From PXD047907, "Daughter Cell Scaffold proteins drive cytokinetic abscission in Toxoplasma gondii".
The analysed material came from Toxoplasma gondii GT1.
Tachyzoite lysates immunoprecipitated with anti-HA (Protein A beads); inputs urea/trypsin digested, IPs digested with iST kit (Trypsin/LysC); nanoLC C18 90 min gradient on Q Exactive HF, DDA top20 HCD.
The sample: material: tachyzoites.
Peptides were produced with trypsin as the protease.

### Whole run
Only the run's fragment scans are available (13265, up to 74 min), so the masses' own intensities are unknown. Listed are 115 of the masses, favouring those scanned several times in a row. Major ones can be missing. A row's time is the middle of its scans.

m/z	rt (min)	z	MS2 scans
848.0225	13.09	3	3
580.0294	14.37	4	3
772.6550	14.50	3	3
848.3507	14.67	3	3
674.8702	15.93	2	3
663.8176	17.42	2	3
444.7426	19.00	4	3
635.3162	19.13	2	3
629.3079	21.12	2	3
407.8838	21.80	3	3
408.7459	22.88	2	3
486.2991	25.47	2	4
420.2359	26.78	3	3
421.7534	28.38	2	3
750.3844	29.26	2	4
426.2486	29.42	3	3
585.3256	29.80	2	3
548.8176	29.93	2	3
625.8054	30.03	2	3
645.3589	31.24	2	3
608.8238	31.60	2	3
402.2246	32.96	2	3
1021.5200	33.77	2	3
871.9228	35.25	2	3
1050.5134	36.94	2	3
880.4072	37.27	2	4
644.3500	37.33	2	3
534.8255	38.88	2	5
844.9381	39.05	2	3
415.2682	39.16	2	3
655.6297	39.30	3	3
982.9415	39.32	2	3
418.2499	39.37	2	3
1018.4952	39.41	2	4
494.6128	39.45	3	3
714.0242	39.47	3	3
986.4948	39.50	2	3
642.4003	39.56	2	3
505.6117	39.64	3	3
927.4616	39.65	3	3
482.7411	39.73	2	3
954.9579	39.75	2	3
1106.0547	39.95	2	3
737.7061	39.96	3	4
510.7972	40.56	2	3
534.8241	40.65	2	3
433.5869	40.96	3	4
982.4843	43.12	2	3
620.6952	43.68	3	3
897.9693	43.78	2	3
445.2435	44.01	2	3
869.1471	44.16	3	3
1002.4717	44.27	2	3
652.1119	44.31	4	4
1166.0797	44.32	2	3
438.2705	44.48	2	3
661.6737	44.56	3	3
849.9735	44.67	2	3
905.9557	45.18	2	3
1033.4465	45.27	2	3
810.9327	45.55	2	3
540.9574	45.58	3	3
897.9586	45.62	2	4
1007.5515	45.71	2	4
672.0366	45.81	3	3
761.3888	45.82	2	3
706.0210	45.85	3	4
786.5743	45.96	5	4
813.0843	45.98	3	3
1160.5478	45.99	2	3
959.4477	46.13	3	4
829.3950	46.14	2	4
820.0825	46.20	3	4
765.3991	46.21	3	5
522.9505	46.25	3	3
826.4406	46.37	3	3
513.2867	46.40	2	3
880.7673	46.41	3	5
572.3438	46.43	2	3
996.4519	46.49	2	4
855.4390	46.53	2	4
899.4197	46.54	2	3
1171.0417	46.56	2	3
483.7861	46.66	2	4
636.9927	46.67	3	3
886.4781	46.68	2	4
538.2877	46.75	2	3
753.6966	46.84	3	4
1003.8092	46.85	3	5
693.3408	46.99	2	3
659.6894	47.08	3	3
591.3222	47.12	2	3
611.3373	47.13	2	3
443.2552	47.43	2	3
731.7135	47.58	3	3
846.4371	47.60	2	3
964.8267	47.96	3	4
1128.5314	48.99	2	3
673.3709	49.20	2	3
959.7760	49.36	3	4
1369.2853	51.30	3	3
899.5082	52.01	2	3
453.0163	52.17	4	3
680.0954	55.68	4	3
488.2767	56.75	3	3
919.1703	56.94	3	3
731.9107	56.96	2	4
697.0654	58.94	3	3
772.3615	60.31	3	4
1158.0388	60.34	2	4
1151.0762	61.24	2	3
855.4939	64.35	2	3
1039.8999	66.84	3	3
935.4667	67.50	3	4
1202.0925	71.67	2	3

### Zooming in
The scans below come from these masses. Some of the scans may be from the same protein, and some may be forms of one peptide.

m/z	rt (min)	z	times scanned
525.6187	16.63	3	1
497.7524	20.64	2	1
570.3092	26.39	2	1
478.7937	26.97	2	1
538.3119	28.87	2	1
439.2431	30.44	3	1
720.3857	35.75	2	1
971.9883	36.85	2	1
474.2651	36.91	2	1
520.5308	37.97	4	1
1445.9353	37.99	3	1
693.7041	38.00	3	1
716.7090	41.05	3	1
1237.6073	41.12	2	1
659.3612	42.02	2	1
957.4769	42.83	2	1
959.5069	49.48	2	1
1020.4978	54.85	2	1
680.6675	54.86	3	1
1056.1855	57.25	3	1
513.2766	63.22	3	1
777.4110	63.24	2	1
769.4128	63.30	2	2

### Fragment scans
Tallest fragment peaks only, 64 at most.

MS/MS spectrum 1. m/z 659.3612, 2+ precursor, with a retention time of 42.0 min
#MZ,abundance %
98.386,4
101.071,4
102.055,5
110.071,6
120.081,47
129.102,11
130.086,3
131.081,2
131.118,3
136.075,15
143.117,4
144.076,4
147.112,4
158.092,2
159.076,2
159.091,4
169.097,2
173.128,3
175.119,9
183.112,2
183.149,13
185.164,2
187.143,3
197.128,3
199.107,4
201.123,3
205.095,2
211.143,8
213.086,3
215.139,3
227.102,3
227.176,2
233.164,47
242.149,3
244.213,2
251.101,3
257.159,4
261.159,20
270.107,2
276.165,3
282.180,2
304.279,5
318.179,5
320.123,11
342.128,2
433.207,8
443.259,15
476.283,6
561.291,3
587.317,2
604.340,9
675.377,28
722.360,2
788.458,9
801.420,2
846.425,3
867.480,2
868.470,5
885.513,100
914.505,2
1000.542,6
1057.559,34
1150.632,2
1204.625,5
Marked peaks:
* 175.119 = y1 +R
* 276.165 = y2 +T
* 476.283 = y4 +SL
* 604.340 = y5 +Q
* 675.377 = y6 +A
* 788.458 = y7 +I
* 885.513 = y8 +P
* 443.259 = y8++
* 1000.542 = y9 +D
* 1057.559 = y10 +G
* 1204.625 = y11 +F
* 261.159 = b2 +LF
* 318.179 = b3 +G
* 433.207 = b4 +D
* 158.092 = y1-NH3
* 587.317 = y5-NH3
* 233.164 = a2
* 173.128 = int. SL-CO
* 183.112 = int. SL-H2O
* 183.149 = int. PI-CO
* 187.143 = int. LT-CO
* 197.128 = int. LT-H2O
* 201.123 = int. SL
* 205.095 = int. FG
* 211.143 = int. PI
* 213.086 = int. DP
* 215.139 = int. LT
* 270.107 = int. GDP
* 282.180 = int. PIA
* 320.123 = int. FGD
* 101.071 = Imm-Q
* 120.081 = Imm-F
Rank 1: LFGDPIAQSLTR, 99%

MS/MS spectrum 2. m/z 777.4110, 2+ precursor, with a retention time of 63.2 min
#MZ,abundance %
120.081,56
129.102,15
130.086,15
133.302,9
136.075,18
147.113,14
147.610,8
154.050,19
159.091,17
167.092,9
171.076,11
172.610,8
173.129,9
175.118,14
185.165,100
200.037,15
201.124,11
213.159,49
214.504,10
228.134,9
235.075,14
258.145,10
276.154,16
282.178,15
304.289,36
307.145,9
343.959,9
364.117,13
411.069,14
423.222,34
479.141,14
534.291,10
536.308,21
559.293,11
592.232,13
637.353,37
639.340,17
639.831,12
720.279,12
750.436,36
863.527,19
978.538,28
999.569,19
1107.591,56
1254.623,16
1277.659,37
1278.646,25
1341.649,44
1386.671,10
Marked peaks:
* 147.113 = y1 +K
* 276.154 = y2 +E
* 423.222 = y3 +F
* 536.308 = y4 +L
* 637.353 = y5 +T
* 750.436 = y6 +L
* 863.527 = y7 +L
* 978.538 = y8 +D
* 1107.591 = y9 +E
* 1254.623 = y10 +M(+15.99)
* 1341.649 = y11 +S
* 213.159 = b2 +VL
* 1278.646 = b11
* 129.102 = y1-H2O
* 130.086 = y1-NH3
* 258.145 = y2-H2O
* 1277.659 = y11-CH4SO
* 282.178 = b3-H2O
* 185.165 = a2
* 173.129 = int. LS-CO
* 201.124 = int. LS
* 235.075 = int. SM(+15.99)
* 364.117 = int. SM(+15.99)E
* 479.141 = int. SM(+15.99)ED
* 120.081 = Imm-F
Rank 1: VLSM(+15.99)EDLLTLFEK, 99%

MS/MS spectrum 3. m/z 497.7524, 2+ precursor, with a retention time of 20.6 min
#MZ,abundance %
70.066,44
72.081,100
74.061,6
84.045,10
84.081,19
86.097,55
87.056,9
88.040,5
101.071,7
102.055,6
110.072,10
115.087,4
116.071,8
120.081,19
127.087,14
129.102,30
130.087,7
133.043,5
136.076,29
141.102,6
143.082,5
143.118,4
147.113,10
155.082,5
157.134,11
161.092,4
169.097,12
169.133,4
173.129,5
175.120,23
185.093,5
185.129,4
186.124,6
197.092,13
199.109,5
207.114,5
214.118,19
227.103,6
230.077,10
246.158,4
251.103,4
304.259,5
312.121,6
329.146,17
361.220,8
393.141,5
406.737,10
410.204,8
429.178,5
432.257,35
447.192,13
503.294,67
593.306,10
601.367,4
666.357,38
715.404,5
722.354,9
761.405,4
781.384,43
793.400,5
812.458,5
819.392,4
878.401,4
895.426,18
Marked peaks:
* 175.120 = y1 +R
* 361.220 = y3 +SV
* 432.257 = y4 +A
* 503.294 = y5 +A
* 666.357 = y6 +Y
* 781.384 = y7 +D
* 895.426 = y8 +N
* 214.118 = b2 +VN
* 329.146 = b3 +D
* 878.401 = y8-NH3
* 197.092 = b2-NH3
* 312.121 = b3-NH3
* 186.124 = a2
* 115.087 = int. AA-CO
* 143.082 = int. AA
* 230.077 = int. ND
* 393.141 = int. NDY
* 72.081 = Imm-V
* 87.056 = Imm-N
* 88.040 = Imm-D
* 136.076 = Imm-Y
Rank 1: VNDYAASVR, 99%

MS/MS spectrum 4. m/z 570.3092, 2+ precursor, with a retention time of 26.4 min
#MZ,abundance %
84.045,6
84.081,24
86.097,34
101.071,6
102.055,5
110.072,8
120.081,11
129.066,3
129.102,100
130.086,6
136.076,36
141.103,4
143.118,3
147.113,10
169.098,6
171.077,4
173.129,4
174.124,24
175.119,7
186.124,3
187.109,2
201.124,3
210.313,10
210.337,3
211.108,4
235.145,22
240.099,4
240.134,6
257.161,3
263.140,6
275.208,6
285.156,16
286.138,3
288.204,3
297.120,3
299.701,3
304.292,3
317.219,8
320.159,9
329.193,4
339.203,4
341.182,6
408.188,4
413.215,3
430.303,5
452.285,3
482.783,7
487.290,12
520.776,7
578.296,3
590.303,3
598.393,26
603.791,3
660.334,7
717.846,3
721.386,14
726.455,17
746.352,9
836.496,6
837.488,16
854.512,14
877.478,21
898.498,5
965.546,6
Marked peaks:
* 147.113 = y1 +K
* 275.208 = y2 +K
* 487.290 = y4 +PD
* 721.386 = y6 +SF
* 877.478 = y8 +GV
* 520.776 = y9++ +Y
* 263.140 = b2 +VY
* 320.159 = b3 +G
* 129.102 = y1-H2O
* 130.086 = y1-NH3
* 235.145 = a2
* 341.182 = int. PDK
* 84.081 = Imm-K-NH3
* 120.081 = Imm-F
* 136.076 = Imm-Y
Rank 1: VYGVSFPDKK, 99%

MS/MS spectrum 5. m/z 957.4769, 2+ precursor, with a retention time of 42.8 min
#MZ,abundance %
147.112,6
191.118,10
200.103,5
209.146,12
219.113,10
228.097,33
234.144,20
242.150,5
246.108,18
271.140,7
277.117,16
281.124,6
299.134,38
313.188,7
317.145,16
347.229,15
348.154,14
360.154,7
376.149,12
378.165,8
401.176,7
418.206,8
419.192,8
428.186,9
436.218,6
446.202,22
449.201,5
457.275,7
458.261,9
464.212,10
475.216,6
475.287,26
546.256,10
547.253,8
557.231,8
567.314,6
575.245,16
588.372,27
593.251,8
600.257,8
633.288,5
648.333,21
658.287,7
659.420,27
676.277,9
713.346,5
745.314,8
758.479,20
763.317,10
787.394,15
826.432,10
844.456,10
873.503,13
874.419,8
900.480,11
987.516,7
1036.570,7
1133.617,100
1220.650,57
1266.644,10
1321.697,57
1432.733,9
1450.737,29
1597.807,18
Marked peaks:
* 147.112 = y1 +K
* 234.144 = y2 +S
* 347.229 = y3 +I
* 475.287 = y4 +Q
* 588.372 = y5 +L
* 758.479 = y7 +VA
* 873.503 = y8 +D
* 1036.570 = y9 +Y
* 1133.617 = y10 +P
* 567.314 = y10++
* 1220.650 = y11 +S
* 1321.697 = y12 +T
* 1450.737 = y13 +E
* 1597.807 = y14 +F
* 246.108 = b3 +SGT
* 317.145 = b4 +A
* 464.212 = b5 +F
* 593.251 = b6 +E
* 457.275 = y4-H2O
* 458.261 = y4-NH3
* 1432.733 = y13-H2O
* 228.097 = b3-H2O
* 299.134 = b4-H2O
* 446.202 = b5-H2O
* 575.245 = b6-H2O
* 436.218 = a5
* 191.118 = int. AF-CO
* 219.113 = int. AF
* 242.150 = int. LQ
* 277.117 = int. FE
* 313.188 = int. ALQ
* 348.154 = int. AFE
* 360.154 = int. FET-H2O
* 376.149 = int. PYD
* 378.165 = int. FET
* 449.201 = int. TAFE
* 475.216 = int. PYDV
* 546.256 = int. PYDVA
Rank 1: SGTAFETSPYDVALQISK, 99%

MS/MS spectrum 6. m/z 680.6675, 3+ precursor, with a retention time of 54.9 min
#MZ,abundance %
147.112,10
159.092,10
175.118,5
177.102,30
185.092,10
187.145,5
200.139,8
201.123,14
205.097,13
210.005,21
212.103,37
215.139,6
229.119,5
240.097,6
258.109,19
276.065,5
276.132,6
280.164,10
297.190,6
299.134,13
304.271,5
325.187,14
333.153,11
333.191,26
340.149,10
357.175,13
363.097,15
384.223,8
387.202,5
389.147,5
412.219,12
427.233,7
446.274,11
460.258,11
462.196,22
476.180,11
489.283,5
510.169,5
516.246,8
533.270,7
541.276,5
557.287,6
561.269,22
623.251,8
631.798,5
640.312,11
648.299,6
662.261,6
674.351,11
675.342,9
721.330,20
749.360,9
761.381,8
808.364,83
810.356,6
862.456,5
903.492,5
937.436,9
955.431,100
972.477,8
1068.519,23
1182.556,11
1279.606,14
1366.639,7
Marked peaks:
* 147.112 = y1 +K
* 333.191 = y2 +W
* 446.274 = y3 +L
* 721.330 = y5 +C(+57.02)D
* 808.364 = y6 +S
* 955.431 = y7 +F
* 1068.519 = y8 +I
* 1182.556 = y9 +N
* 1279.606 = y10 +P
* 640.312 = y10++
* 1366.639 = y11 +S
* 205.097 = b2 +GF
* 333.153 = b3 +Q
* 462.196 = b4 +E
* 561.269 = b5 +V
* 674.351 = b6 +I
* 761.381 = b7 +S
* 972.477 = b9 +PN
* 631.798 = y10-NH3++
* 177.102 = a2
* 533.270 = a5
* 185.092 = int. SP
* 201.123 = int. IS
* 212.103 = int. PN
* 229.119 = int. EV
* 240.097 = int. QE-H2O
* 258.109 = int. QE
* 276.065 = int. C(+57.02)D
* 276.132 = int. FQ
* 299.134 = int. SPN
* 325.187 = int. PNI
* 357.175 = int. QEV
* 363.097 = int. SC(+57.02)D
* 389.147 = int. C(+57.02)DL
* 412.219 = int. ISPN
* 476.180 = int. SC(+57.02)DL
* 159.092 = Imm-W
Rank 1: GFQEVISPNIFSC(+57.02)DLWK, 99%

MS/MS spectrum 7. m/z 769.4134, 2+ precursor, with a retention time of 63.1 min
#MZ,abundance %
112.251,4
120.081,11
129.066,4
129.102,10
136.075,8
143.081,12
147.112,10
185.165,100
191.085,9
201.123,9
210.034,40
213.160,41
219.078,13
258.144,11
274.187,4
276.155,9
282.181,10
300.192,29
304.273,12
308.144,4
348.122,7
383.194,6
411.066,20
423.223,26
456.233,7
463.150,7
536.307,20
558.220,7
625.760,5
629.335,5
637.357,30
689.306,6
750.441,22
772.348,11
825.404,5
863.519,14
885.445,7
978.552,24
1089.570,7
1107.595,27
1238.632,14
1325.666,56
Relative to scan 2, this peptide measures about 16.00 Da lighter. The peaks in common include that scan's y2, y3, y4, y5, y6, y7, y8 and y9. Moved by the same mass: scan 2's y10 to 1238.632, y11 to 1325.666.
Marked peaks:
* 147.112 = y1 +K
* 276.155 = y2 +E
* 423.223 = y3 +F
* 536.307 = y4 +L
* 637.357 = y5 +T
* 750.441 = y6 +L
* 863.519 = y7 +L
* 978.552 = y8 +D
* 1107.595 = y9 +E
* 1238.632 = y10 +M
* 1325.666 = y11 +S
* 213.160 = b2 +VL
* 300.192 = b3 +S
* 129.102 = y1-H2O
* 258.144 = y2-H2O
* 1089.570 = y9-H2O
* 282.181 = b3-H2O
* 185.165 = a2
* 191.085 = int. SM-CO
* 201.123 = int. LS
* 219.078 = int. SM
* 348.122 = int. SME
* 463.150 = int. SMED
* 120.081 = Imm-F
Rank 1: VLSMEDLLTLFEK, 99%

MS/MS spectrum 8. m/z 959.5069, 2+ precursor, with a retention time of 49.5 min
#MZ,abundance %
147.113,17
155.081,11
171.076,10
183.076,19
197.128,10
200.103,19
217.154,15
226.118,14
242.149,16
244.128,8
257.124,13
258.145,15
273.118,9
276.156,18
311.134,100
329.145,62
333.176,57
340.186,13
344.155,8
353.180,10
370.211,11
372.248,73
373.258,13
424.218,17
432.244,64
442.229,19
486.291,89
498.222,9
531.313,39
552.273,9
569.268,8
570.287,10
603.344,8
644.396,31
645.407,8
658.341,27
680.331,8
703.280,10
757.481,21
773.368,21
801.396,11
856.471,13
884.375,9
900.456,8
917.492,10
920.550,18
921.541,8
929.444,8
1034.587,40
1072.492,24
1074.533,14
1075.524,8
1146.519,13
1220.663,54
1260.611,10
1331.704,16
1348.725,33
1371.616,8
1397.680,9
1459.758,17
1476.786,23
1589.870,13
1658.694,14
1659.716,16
Marked peaks:
* 147.113 = y1 +K
* 276.156 = y2 +E
* 333.176 = y3 +G
* 432.244 = y4 +V
* 531.313 = y5 +V
* 644.396 = y6 +L
* 757.481 = y7 +L
* 920.550 = y8 +Y
* 1034.587 = y9 +N
* 1220.663 = y10 +W
* 1348.725 = y11 +Q
* 1476.786 = y12 +Q
* 1589.870 = y13 +L
* 329.145 = b3 +EAQ
* 442.229 = b4 +L
* 570.287 = b5 +Q
* 258.145 = y2-H2O
* 1331.704 = y11-NH3
* 1459.758 = y12-NH3
* 183.076 = b2-H2O
* 311.134 = b3-H2O
* 424.218 = b4-H2O
* 552.273 = b5-H2O
* 680.331 = b6-H2O
* 200.103 = int. AQ
* 242.149 = int. QL
* 257.124 = int. QQ
Rank 1: EAQLQQWNYLLVVGEK, 99%

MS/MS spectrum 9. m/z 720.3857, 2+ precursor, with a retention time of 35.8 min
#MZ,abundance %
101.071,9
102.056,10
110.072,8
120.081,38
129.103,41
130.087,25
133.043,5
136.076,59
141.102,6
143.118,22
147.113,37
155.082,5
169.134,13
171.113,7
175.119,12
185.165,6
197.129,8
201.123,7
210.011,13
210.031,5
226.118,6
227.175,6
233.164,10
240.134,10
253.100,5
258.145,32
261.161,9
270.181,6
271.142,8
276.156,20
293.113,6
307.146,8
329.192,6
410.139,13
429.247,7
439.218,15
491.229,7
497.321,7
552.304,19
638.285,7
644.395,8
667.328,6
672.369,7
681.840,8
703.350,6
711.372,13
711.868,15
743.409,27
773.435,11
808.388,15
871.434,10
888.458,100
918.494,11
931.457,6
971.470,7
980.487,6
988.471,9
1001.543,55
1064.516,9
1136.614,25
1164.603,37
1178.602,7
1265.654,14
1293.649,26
Marked peaks:
* 147.113 = y1 +K
* 276.156 = y2 +E
* 439.218 = y3 +Y
* 552.304 = y4 +L
* 667.328 = y5 +D
* 497.321 = b4
* 644.395 = b5 +F
* 773.435 = b6 +E
* 888.458 = b7 +D
* 1001.543 = b8 +L
* 1164.603 = b9 +Y
* 1293.649 = b10 +E
* 129.103 = y1-H2O
* 130.087 = y1-NH3
* 258.145 = y2-H2O
* 1265.654 = y10-H2O
* 871.434 = b7-NH3
* 1136.614 = a9
* 711.372 = precursor-H2O++
* 711.868 = precursor-NH3++
* 293.113 = int. YE
* 101.071 = Imm-Q
* 102.056 = Imm-E
* 120.081 = Imm-F
* 136.076 = Imm-Y
Rank 1: RLQVFEDLYEK, 99%

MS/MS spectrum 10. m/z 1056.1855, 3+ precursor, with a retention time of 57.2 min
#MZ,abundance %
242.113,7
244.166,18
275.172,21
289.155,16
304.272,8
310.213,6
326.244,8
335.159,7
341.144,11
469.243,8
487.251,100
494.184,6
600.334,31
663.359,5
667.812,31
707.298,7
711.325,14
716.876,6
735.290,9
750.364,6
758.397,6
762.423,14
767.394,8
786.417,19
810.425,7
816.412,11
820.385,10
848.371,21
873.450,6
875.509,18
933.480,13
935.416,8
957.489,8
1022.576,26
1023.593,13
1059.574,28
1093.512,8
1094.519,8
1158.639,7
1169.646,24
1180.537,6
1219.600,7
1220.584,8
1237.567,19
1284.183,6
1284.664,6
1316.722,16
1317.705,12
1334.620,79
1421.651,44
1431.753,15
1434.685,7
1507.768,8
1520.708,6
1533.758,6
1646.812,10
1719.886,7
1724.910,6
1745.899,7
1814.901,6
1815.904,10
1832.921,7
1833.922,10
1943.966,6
Marked peaks:
* 275.172 = y3 +GAK
* 487.251 = y5 +PD
* 600.334 = y6 +L
* 786.417 = y7 +W
* 933.480 = y8 +F
* 1093.512 = y9 +C(+57.02)
* 1180.537 = y10 +S
* 1237.567 = y11 +G
* 1334.620 = y12 +P
* 667.812 = y12++
* 1421.651 = y13 +S
* 711.325 = y13++
* 1520.708 = y14 +V
* 762.423 = b7
* 875.509 = b8 +L
* 1022.576 = b9 +F
* 1169.646 = b10 +F
* 1316.722 = b11 +F
* 1431.753 = b12 +D
* 1745.899 = b15 +TNV
* 873.450 = b15++
* 1832.921 = b16 +S
* 469.243 = y5-H2O
* 1814.901 = b16-H2O
* 1815.904 = b16-NH3
* 242.113 = int. SPG
* 341.144 = int. PDGA
* 494.184 = int. C(+57.02)FW
* 735.290 = int. PGSC(+57.02)FW
* 1094.519 = y9 13C
* 1833.922 = b16 13C
Rank 1: VLGQNLHLFFFDTNVSPGSC(+57.02)FWLPDGAK, 99%

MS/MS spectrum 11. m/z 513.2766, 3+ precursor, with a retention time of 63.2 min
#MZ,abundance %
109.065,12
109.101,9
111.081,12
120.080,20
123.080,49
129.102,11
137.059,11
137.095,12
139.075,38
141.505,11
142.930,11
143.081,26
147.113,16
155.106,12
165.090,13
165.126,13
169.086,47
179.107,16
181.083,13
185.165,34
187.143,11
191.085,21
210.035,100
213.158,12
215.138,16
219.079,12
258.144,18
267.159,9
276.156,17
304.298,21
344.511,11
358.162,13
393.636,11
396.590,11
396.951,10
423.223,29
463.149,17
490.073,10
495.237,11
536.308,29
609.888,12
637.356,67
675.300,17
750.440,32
Same neutral mass as scan 7, in a different charge state and at about the same time. The peaks in common include that scan's b2, y1, y2, y3, y4, y5 and y6.
Marked peaks:
* 147.113 = y1 +K
* 276.156 = y2 +E
* 423.223 = y3 +F
* 536.308 = y4 +L
* 637.356 = y5 +T
* 750.440 = y6 +L
* 213.158 = b2 +VL
* 675.300 = b6
* 129.102 = y1-H2O
* 258.144 = y2-H2O
* 185.165 = a2
* 358.162 = int. EDL
* 463.149 = int. SMED
* 120.080 = Imm-F
Rank 1: VLSMEDLLTLFEK, 99%

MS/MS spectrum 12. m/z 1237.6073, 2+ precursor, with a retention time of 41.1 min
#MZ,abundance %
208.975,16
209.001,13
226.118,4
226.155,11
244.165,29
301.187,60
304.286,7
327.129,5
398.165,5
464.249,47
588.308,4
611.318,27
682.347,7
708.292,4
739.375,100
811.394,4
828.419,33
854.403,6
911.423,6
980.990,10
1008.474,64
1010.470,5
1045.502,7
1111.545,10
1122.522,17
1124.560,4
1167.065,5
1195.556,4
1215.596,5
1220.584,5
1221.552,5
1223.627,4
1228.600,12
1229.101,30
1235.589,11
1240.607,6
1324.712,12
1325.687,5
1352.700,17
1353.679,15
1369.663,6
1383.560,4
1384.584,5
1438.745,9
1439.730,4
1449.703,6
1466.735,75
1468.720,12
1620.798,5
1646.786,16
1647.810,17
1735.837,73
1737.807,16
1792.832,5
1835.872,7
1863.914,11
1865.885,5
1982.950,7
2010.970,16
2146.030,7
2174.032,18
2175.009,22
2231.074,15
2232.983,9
Marked peaks:
* 244.165 = y2 +PK
* 301.187 = y3 +G
* 464.249 = y4 +Y
* 611.318 = y5 +F
* 682.347 = y6 +A
* 739.375 = y7 +G
* 854.403 = y8 +D
* 911.423 = y9 +G
* 1008.474 = y10 +P
* 1122.522 = y11 +N
* 1235.589 = y12 +L
* 1646.786 = y15 +PWQ
* 980.990 = y18++ +TGR
* 1045.502 = y19++ +E
* 828.419 = b8
* 1111.545 = b10 +PW
* 1352.700 = b12 +QL
* 1466.735 = b13 +N
* 1620.798 = b15 +PG
* 1735.837 = b16 +D
* 1792.832 = b17 +G
* 1863.914 = b18 +A
* 2010.970 = b19 +F
* 2174.032 = b20 +Y
* 2231.074 = b21 +G
* 226.155 = y2-H2O
* 811.394 = b8-NH3
* 1449.703 = b13-NH3
* 1438.745 = a13
* 2146.030 = a20
* 1228.600 = precursor-H2O++
* 1229.101 = precursor-NH3++
* 327.129 = int. PGDG
* 398.165 = int. PGDGA
Rank 1: AALEETGRPWQLNPGDGAFYGPK, 99%

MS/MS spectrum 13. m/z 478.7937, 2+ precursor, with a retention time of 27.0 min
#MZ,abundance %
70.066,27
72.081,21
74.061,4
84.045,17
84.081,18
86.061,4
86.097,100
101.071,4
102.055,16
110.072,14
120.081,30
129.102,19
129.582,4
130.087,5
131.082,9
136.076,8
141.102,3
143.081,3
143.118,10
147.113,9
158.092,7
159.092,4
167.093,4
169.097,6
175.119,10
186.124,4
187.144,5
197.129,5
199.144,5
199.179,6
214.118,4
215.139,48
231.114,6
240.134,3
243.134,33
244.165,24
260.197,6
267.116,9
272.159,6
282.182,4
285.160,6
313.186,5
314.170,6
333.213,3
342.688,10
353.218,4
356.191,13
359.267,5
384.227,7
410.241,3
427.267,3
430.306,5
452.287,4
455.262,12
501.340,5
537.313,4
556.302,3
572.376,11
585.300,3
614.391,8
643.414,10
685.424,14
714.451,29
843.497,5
Marked peaks:
* 147.113 = y1 +K
* 260.197 = y2 +I
* 359.267 = y3 +V
* 430.306 = y4 +A
* 501.340 = y5 +A
* 572.376 = y6 +A
* 643.414 = y7 +A
* 714.451 = y8 +A
* 843.497 = y9 +E
* 243.134 = b2 +LE
* 314.170 = b3 +A
* 129.102 = y1-H2O
* 130.087 = y1-NH3
* 215.139 = a2
* 143.081 = int. AA
* 214.118 = int. AAA
* 313.186 = int. AAAV
* 72.081 = Imm-V
* 84.045 = Imm-E-H2O
* 84.081 = Imm-K-NH3
* 86.097 = Imm-L/I
* 102.055 = Imm-E
Rank 1: LEAAAAAVIK, 99%

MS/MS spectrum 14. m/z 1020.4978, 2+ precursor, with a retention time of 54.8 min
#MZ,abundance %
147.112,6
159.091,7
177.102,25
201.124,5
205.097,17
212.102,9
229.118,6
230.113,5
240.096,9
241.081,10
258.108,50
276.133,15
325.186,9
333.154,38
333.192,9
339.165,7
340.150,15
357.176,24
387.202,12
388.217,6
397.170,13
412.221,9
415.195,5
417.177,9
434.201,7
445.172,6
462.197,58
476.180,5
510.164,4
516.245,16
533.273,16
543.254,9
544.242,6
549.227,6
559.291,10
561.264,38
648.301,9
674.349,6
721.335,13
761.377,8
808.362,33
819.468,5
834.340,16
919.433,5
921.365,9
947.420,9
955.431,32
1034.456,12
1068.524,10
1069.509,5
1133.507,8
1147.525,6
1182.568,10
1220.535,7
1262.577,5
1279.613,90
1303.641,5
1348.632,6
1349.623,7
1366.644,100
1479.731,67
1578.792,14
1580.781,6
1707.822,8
Same neutral mass as scan 6, at another charge and at about the same time. Recurring here: that scan's y2, y5, y6, y7, y8, y9, y10 and y11.
Marked peaks:
* 147.112 = y1 +K
* 333.192 = y2 +W
* 721.335 = y5 +C(+57.02)DL
* 808.362 = y6 +S
* 955.431 = y7 +F
* 1068.524 = y8 +I
* 1182.568 = y9 +N
* 1279.613 = y10 +P
* 1366.644 = y11 +S
* 1479.731 = y12 +I
* 1578.792 = y13 +V
* 205.097 = b2 +GF
* 333.154 = b3 +Q
* 462.197 = b4 +E
* 561.264 = b5 +V
* 674.349 = b6 +I
* 761.377 = b7 +S
* 1707.822 = b15
* 1262.577 = y10-NH3
* 1348.632 = y11-H2O
* 1349.623 = y11-NH3
* 445.172 = b4-NH3
* 543.254 = b5-H2O
* 544.242 = b5-NH3
* 177.102 = a2
* 434.201 = a4
* 533.273 = a5
* 201.124 = int. IS
* 212.102 = int. PN
* 229.118 = int. EV
* 230.113 = int. QE-CO
* 240.096 = int. QE-H2O
* 258.108 = int. QE
* 276.133 = int. FQ
* 325.186 = int. PNI
* 339.165 = int. QEV-H2O
* 357.176 = int. QEV
* 412.221 = int. ISPN
* 415.195 = int. DLW
* 476.180 = int. SC(+57.02)DL
* 510.164 = int. FSC(+57.02)D
* 159.091 = Imm-W
Rank 1: GFQEVISPNIFSC(+57.02)DLWK, 99%

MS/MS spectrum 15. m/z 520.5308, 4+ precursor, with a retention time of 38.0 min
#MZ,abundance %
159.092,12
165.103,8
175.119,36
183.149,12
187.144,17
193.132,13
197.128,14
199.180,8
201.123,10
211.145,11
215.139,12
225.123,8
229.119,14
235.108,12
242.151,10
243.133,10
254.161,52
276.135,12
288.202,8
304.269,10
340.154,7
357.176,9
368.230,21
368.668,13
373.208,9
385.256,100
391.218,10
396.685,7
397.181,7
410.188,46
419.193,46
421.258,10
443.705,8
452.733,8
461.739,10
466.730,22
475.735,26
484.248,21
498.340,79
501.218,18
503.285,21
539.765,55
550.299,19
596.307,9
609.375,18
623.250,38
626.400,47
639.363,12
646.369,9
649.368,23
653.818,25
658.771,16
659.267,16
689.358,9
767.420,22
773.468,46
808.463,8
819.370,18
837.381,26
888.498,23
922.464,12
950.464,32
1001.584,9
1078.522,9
Marked peaks:
* 175.119 = y1 +R
* 288.202 = y2 +I
* 385.256 = y3 +P
* 193.132 = y3++
* 498.340 = y4 +L
* 626.400 = y5 +Q
* 773.468 = y6 +F
* 888.498 = y7 +D
* 1001.584 = y8 +L
* 254.161 = b2 +RP
* 391.218 = b3 +H
* 368.668 = b6++ +QC(+57.02)G
* 837.381 = b7 +T
* 419.193 = b7++
* 950.464 = b8 +I
* 475.735 = b8++
* 1078.522 = b9 +Q
* 539.765 = b9++
* 596.307 = b10++ +L
* 653.818 = b11++ +D
* 368.230 = y3-NH3
* 609.375 = y5-NH3
* 373.208 = b3-H2O
* 819.370 = b7-H2O
* 410.188 = b7-H2O++
* 466.730 = b8-H2O++
* 922.464 = a8
* 183.149 = int. LP-CO
* 187.144 = int. TI-CO
* 197.128 = int. TI-H2O
* 201.123 = int. LD-CO
* 211.145 = int. LP
* 215.139 = int. TI
* 229.119 = int. LD
* 242.151 = int. IQ
* 276.135 = int. FQ
* 357.176 = int. QLD
Rank 1: RPHQC(+57.02)GTIQLDFQLPIR, 99%

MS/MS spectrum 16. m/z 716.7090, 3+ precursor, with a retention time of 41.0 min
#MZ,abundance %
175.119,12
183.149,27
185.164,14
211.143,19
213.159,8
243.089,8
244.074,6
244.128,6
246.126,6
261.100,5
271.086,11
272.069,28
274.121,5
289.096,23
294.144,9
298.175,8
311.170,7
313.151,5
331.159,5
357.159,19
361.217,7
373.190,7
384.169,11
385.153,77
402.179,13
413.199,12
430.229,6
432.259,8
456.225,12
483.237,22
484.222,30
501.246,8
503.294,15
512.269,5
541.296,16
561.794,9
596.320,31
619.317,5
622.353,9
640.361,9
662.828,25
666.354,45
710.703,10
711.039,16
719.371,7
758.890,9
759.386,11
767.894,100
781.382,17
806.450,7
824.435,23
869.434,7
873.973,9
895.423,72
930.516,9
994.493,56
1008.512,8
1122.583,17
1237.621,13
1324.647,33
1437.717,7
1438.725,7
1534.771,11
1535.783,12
Compared with scan 3, the neutral mass is about 1153.61 Da heavier. The peaks in common include that scan's y1, y3, y4, y5, y6, y7 and y8.
Marked peaks:
* 175.119 = y1 +R
* 361.217 = y3 +SV
* 432.259 = y4 +A
* 503.294 = y5 +A
* 666.354 = y6 +Y
* 781.382 = y7 +D
* 895.423 = y8 +N
* 994.493 = y9 +V
* 1122.583 = y10 +K
* 561.794 = y10++
* 1237.621 = y11 +D
* 619.317 = y11++
* 1324.647 = y12 +S
* 662.828 = y12++
* 1437.717 = y13 +I
* 719.371 = y13++
* 1534.771 = y14 +P
* 767.894 = y14++
* 824.435 = y15++ +L
* 873.973 = y16++ +V
* 930.516 = y17++ +I
* 289.096 = b2 +QC(+57.02)
* 402.179 = b3 +I
* 501.246 = b4 +V
* 758.890 = y14-H2O++
* 759.386 = y14-NH3++
* 271.086 = b2-H2O
* 272.069 = b2-NH3
* 384.169 = b3-H2O
* 385.153 = b3-NH3
* 483.237 = b4-H2O
* 484.222 = b4-NH3
* 596.320 = b5-H2O
* 806.450 = b7-H2O
* 1008.512 = b9-H2O
* 261.100 = a2
* 710.703 = precursor-H2O+++
* 711.039 = precursor-NH3+++
* 183.149 = int. LP-CO
* 185.164 = int. IV-CO
* 211.143 = int. LP
* 213.159 = int. IV
* 244.128 = int. DK
* 246.126 = int. C(+57.02)I-CO
* 274.121 = int. C(+57.02)I
* 298.175 = int. PIS
* 313.151 = int. SDK-H2O
* 331.159 = int. SDK
* 373.190 = int. C(+57.02)IV
* 413.199 = int. PISD
* 430.229 = int. SDKV
* 541.296 = int. PISDK
* 640.361 = int. PISDKV
* 1438.725 = y13 13C
* 1535.783 = y14 13C
Rank 1: QC(+57.02)IVLPISDKVNDYAASVR, 99%

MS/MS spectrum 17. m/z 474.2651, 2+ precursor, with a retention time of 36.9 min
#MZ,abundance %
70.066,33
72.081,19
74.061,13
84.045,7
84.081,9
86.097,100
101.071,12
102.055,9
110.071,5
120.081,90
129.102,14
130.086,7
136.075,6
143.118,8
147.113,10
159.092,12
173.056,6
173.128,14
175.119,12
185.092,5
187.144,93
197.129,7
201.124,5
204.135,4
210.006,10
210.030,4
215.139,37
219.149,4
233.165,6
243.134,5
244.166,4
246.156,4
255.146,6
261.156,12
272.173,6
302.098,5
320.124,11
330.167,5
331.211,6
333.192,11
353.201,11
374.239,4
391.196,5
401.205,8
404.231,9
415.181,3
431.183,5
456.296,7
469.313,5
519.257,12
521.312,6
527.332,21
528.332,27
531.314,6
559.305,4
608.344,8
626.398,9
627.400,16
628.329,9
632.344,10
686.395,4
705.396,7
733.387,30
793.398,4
Marked peaks:
* 147.113 = y1 +K
* 333.192 = y2 +W
* 404.231 = y3 +A
* 519.257 = y4 +D
* 632.344 = y5 +L
* 733.387 = y6 +T
* 215.139 = b2 +TL
* 129.102 = y1-H2O
* 130.086 = y1-NH3
* 197.129 = b2-H2O
* 74.061 = a1
* 187.144 = a2
* 330.167 = int. TLD
* 401.205 = int. TLDA
* 84.081 = Imm-K-NH3
* 86.097 = Imm-L/I
* 159.092 = Imm-W
Rank 1: TLTLDAWK, 99%

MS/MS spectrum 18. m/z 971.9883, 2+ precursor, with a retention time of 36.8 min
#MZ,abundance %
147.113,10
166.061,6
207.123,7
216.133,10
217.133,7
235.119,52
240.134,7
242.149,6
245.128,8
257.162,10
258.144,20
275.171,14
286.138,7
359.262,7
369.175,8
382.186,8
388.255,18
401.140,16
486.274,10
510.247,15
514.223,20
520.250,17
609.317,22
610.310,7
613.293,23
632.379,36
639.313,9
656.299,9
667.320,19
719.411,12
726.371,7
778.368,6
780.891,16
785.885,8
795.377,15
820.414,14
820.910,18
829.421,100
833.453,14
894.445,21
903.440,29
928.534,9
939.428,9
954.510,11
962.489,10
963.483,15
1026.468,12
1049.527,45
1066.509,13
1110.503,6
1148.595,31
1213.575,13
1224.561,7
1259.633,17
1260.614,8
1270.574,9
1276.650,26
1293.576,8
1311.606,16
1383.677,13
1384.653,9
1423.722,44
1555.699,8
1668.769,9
Marked peaks:
* 147.113 = y1 +K
* 275.171 = y2 +Q
* 388.255 = y3 +L
* 632.379 = y5 +PF
* 719.411 = y6 +S
* 833.453 = y7 +N
* 962.489 = y8 +E
* 1049.527 = y9 +S
* 1148.595 = y10 +V
* 1276.650 = y11 +Q
* 1423.722 = y12 +F
* 780.891 = y13++ +H
* 829.421 = y14++ +P
* 286.138 = b3 +IGD
* 520.250 = b5 +PH
* 667.320 = b6 +F
* 795.377 = b7 +Q
* 894.445 = b8 +V
* 1110.503 = b10 +SE
* 1224.561 = b11 +N
* 1311.606 = b12 +S
* 656.299 = b12++
* 1555.699 = b14 +PF
* 778.368 = b14++
* 257.162 = y2-H2O
* 1259.633 = y11-NH3
* 820.414 = y14-H2O++
* 820.910 = y14-NH3++
* 1293.576 = b12-H2O
* 258.144 = a3
* 963.483 = precursor-NH3++
* 207.123 = int. PH-CO
* 217.133 = int. PF-CO
* 235.119 = int. PH
* 242.149 = int. LQ
* 245.128 = int. PF
* 382.186 = int. PHF
* 486.274 = int. PFLQ
* 510.247 = int. PHFQ
* 609.317 = int. PHFQV
Rank 1: IGDPHFQVSENSPFLQK, 99%

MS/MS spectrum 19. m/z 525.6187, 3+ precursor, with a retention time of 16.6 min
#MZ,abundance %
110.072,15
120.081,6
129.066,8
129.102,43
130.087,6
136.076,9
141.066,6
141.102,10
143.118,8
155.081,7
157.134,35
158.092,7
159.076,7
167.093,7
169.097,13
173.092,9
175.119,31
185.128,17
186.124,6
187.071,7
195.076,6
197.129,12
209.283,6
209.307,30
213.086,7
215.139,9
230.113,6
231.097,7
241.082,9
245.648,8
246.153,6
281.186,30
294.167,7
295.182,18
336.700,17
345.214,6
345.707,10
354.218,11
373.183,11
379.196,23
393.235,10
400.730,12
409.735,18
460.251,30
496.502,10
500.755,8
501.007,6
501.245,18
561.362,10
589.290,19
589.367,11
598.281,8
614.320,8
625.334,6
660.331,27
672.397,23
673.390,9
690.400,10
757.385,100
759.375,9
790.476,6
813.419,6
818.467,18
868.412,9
Marked peaks:
* 175.119 = y1 +R
* 460.251 = y4 +GVE
* 589.290 = y5 +E
* 660.331 = y6 +A
* 757.385 = y7 +P
* 379.196 = y7++
* 294.167 = b2 +HR
* 393.235 = b3 +V
* 245.648 = b4++ +P
* 295.182 = b5++ +V
* 690.400 = b6 +T
* 345.707 = b6++
* 818.467 = b7 +Q
* 409.735 = b7++
* 158.092 = y1-NH3
* 868.412 = y8-NH3
* 672.397 = b6-H2O
* 336.700 = b6-H2O++
* 400.730 = b7-H2O++
* 141.102 = int. PA-CO
* 159.076 = int. EG-CO
* 169.097 = int. PA
* 187.071 = int. EG
* 197.129 = int. VP
* 230.113 = int. TQ
* 110.072 = Imm-H
Rank 1: HRVPVTQPAEGVER, 99%

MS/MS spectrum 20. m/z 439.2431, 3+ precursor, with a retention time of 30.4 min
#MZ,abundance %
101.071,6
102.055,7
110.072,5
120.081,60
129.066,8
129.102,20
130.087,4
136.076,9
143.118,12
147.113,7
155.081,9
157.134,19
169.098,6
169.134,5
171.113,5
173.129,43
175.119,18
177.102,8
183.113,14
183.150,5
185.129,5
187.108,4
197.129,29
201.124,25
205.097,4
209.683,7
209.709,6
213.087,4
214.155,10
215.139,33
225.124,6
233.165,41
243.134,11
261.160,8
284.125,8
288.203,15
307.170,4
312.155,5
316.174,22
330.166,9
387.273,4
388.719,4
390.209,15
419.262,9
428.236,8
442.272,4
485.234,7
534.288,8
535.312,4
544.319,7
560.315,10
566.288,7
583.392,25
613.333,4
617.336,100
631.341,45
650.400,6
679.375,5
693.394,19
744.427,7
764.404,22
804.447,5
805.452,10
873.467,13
Marked peaks:
* 147.113 = y1 +K
* 419.262 = y4 +GSK
* 534.288 = y5 +D
* 631.341 = y6 +P
* 316.174 = y6++
* 744.427 = y7 +L
* 873.467 = y8 +E
* 243.134 = b2 +EI
* 330.166 = b3 +S
* 129.102 = y1-H2O
* 130.087 = y1-NH3
* 613.333 = y6-H2O
* 307.170 = y6-H2O++
* 428.236 = y8-H2O++
* 225.124 = b2-H2O
* 312.155 = b3-H2O
* 102.055 = a1
* 215.139 = a2
* 485.234 = int. PDGSK
Rank 1: EISIELPDGSKK, 99%

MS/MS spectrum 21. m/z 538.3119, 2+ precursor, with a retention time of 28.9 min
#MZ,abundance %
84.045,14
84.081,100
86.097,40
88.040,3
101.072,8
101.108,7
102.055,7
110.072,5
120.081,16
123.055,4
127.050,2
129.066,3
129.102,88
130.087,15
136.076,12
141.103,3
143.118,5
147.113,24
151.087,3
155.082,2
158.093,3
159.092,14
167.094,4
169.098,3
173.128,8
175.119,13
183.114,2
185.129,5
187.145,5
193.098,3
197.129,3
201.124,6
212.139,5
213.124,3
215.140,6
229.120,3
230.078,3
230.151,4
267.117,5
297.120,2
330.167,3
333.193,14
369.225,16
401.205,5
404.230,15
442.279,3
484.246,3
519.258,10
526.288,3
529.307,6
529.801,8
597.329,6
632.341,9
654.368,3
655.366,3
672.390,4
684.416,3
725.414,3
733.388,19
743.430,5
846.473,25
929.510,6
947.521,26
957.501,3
Compared with scan 17, this peptide measures about 128.09 Da heavier. Shared peaks include that scan's y1, y2, y3, y4, y5 and y6.
Marked peaks:
* 147.113 = y1 +K
* 333.193 = y2 +W
* 404.230 = y3 +A
* 519.258 = y4 +D
* 632.341 = y5 +L
* 733.388 = y6 +T
* 846.473 = y7 +L
* 947.521 = y8 +T
* 230.151 = b2 +KT
* 672.390 = b6
* 743.430 = b7 +A
* 929.510 = b8 +W
* 129.102 = y1-H2O
* 130.087 = y1-NH3
* 212.139 = b2-H2O
* 213.124 = b2-NH3
* 655.366 = b6-NH3
* 725.414 = b7-H2O
* 101.108 = a1
* 529.307 = precursor-H2O++
* 529.801 = precursor-NH3++
* 187.145 = int. TL-CO
* 197.129 = int. TL-H2O
* 201.124 = int. LD-CO
* 215.140 = int. TL
* 229.120 = int. LD
* 330.167 = int. TLD
* 401.205 = int. TLDA
* 84.081 = Imm-K-NH3
* 86.097 = Imm-L/I
* 88.040 = Imm-D
* 159.092 = Imm-W
Rank 1: KTLTLDAWK, 99%

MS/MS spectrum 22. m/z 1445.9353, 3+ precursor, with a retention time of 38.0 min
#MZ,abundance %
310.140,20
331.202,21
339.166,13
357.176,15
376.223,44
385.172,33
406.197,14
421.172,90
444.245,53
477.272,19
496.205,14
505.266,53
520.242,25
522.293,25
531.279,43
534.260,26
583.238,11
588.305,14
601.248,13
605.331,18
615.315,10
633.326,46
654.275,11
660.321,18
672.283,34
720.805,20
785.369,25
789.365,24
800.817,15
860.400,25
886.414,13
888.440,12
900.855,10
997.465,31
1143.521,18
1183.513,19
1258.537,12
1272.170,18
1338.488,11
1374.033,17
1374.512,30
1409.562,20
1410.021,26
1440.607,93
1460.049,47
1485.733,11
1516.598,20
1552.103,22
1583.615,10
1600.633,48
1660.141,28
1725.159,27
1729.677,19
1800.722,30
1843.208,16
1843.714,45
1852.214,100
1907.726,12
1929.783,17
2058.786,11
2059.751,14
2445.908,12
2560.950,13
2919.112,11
Marked peaks:
* 444.245 = y4
* 531.279 = y5 +S
* 660.321 = y6 +E
* 789.365 = y7 +E
* 860.400 = y8 +A
* 997.465 = y9 +H
* 1183.513 = y11 +GE
* 672.283 = y12++ +C(+57.02)
* 1440.607 = y13 +P
* 720.805 = y13++
* 1600.633 = y14 +C(+57.02)
* 800.817 = y14++
* 1729.677 = y15 +E
* 1800.722 = y16 +A
* 900.855 = y16++
* 1929.783 = y17 +E
* 2058.786 = y18 +E
* 2445.908 = y21 +EEE
* 2560.950 = y22 +D
* 1338.488 = y23++ +D
* 1374.033 = y24++ +A
* 2919.112 = y26 +TA
* 1460.049 = y26++
* 1516.598 = y27++ +I
* 1552.103 = y28++ +A
* 1660.141 = y30++ +SE
* 1852.214 = y34++
* 376.223 = b3 +VLY
* 505.266 = b4 +E
* 633.326 = b5 +Q
* 888.440 = b8 +PSA
* 1583.615 = y14-NH3
* 1843.208 = y34-H2O++
* 1843.714 = y34-NH3++
* 1907.726 = y35-NH3++
* 615.315 = b5-H2O
* 477.272 = a4
* 605.331 = a5
* 385.172 = int. PSAE
* 406.197 = int. LYE
* 421.172 = int. YEQ
* 601.248 = int. PSAESE
Rank 1: VLYEQPSAESEAITAADDEEEEEAEC(+57.02)PC(+57.02)GEHAEESPAEK, 99%

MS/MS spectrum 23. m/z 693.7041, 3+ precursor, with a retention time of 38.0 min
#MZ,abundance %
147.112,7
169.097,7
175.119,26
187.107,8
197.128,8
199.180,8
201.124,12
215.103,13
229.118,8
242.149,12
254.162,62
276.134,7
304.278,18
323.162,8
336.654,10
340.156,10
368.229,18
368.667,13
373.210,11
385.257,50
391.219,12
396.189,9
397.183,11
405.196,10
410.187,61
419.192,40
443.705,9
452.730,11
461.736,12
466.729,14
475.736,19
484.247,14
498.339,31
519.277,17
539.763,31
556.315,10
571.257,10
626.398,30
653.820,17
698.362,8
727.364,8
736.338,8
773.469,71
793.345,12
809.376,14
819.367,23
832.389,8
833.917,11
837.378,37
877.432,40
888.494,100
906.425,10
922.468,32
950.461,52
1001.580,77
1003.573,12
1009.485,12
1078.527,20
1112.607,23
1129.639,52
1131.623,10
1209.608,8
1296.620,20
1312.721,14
Same neutral mass as scan 15, in a different charge state and at about the same time. Shared peaks include scan 15's b11++, y1, y3, y4, y5, y6, y7 and y8.
Marked peaks:
* 175.119 = y1 +R
* 385.257 = y3 +PI
* 498.339 = y4 +L
* 626.398 = y5 +Q
* 773.469 = y6 +F
* 888.494 = y7 +D
* 1001.580 = y8 +L
* 1129.639 = y9 +Q
* 254.162 = b2 +RP
* 391.219 = b3 +H
* 519.277 = b4 +Q
* 340.156 = b5++ +C(+57.02)
* 736.338 = b6 +G
* 368.667 = b6++
* 837.378 = b7 +T
* 419.192 = b7++
* 950.461 = b8 +I
* 475.736 = b8++
* 1078.527 = b9 +Q
* 539.763 = b9++
* 653.820 = b11++ +LD
* 727.364 = b12++ +F
* 368.229 = y3-NH3
* 1112.607 = y9-NH3
* 556.315 = y9-H2O++
* 373.210 = b3-H2O
* 187.107 = b3-H2O++
* 819.367 = b7-H2O
* 410.187 = b7-H2O++
* 466.729 = b8-H2O++
* 922.468 = a8
* 201.124 = int. LD-CO
* 229.118 = int. LD
* 242.149 = int. IQ
* 276.134 = int. FQ
Rank 1: RPHQC(+57.02)GTIQLDFQLPIR, 99%

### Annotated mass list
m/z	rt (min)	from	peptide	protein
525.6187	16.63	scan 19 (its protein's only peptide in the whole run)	HRVPVTQPAEGVER	START-2 domain protein (S7V013) (rests on one peptide)
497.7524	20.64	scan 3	VNDYAASVR	threonine--tRNA ligase (A0A125YPX4)
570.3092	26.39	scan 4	VYGVSFPDKK	threonine--tRNA ligase (A0A125YPX4)
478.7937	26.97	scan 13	LEAAAAAVIK	threonine--tRNA ligase (A0A125YPX4)
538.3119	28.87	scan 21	KTLTLDAWK	threonine--tRNA ligase (A0A125YPX4)
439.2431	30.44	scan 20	EISIELPDGSKK	threonine--tRNA ligase (A0A125YPX4)
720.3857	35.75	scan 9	RLQVFEDLYEK	threonine--tRNA ligase (A0A125YPX4)
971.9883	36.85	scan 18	IGDPHFQVSENSPFLQK	threonine--tRNA ligase (A0A125YPX4)
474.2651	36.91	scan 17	TLTLDAWK	threonine--tRNA ligase (A0A125YPX4)
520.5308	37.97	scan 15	RPHQC(+57.02)GTIQLDFQLPIR	threonine--tRNA ligase (A0A125YPX4)
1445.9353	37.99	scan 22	VLYEQPSAESEAITAADDEEEEEAEC(+57.02)PC(+57.02)GEHAEESPAEK	threonine--tRNA ligase (A0A125YPX4)
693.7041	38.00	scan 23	RPHQC(+57.02)GTIQLDFQLPIR	threonine--tRNA ligase (A0A125YPX4)
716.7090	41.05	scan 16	QC(+57.02)IVLPISDKVNDYAASVR	threonine--tRNA ligase (A0A125YPX4)
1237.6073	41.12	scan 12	AALEETGRPWQLNPGDGAFYGPK	threonine--tRNA ligase (A0A125YPX4)
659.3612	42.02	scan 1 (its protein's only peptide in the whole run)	LFGDPIAQSLTR	Uncharacterized protein (S7UN21) (rests on one peptide)
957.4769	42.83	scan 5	SGTAFETSPYDVALQISK	threonine--tRNA ligase (A0A125YPX4)
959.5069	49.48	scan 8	EAQLQQWNYLLVVGEK	threonine--tRNA ligase (A0A125YPX4)
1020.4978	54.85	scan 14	GFQEVISPNIFSC(+57.02)DLWK	threonine--tRNA ligase (A0A125YPX4)
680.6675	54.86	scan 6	GFQEVISPNIFSC(+57.02)DLWK	threonine--tRNA ligase (A0A125YPX4)
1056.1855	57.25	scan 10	VLGQNLHLFFFDTNVSPGSC(+57.02)FWLPDGAK	threonine--tRNA ligase (A0A125YPX4)
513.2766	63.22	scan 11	VLSMEDLLTLFEK	threonine--tRNA ligase (A0A125YPX4)
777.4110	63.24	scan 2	VLSM(+15.99)EDLLTLFEK	threonine--tRNA ligase (A0A125YPX4)
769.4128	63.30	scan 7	VLSMEDLLTLFEK	threonine--tRNA ligase (A0A125YPX4)

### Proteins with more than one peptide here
- Scans 2, 3, 4, 5, 6, 7, 8, 9, 10, 11, 12, 13, 14, 15, 16, 17, 18, 20, 21, 22 and 23: 17 peptides of threonine--tRNA ligase (TGGT1_300260, A0A125YPX4). These scans cover residues 79-106, 118-147, 158-196, 275-284, 371-380, 399-426, 443-459, 596-618, 629-645, 734-752, 777-792, 812-824 and 832-840 of its 844 residues.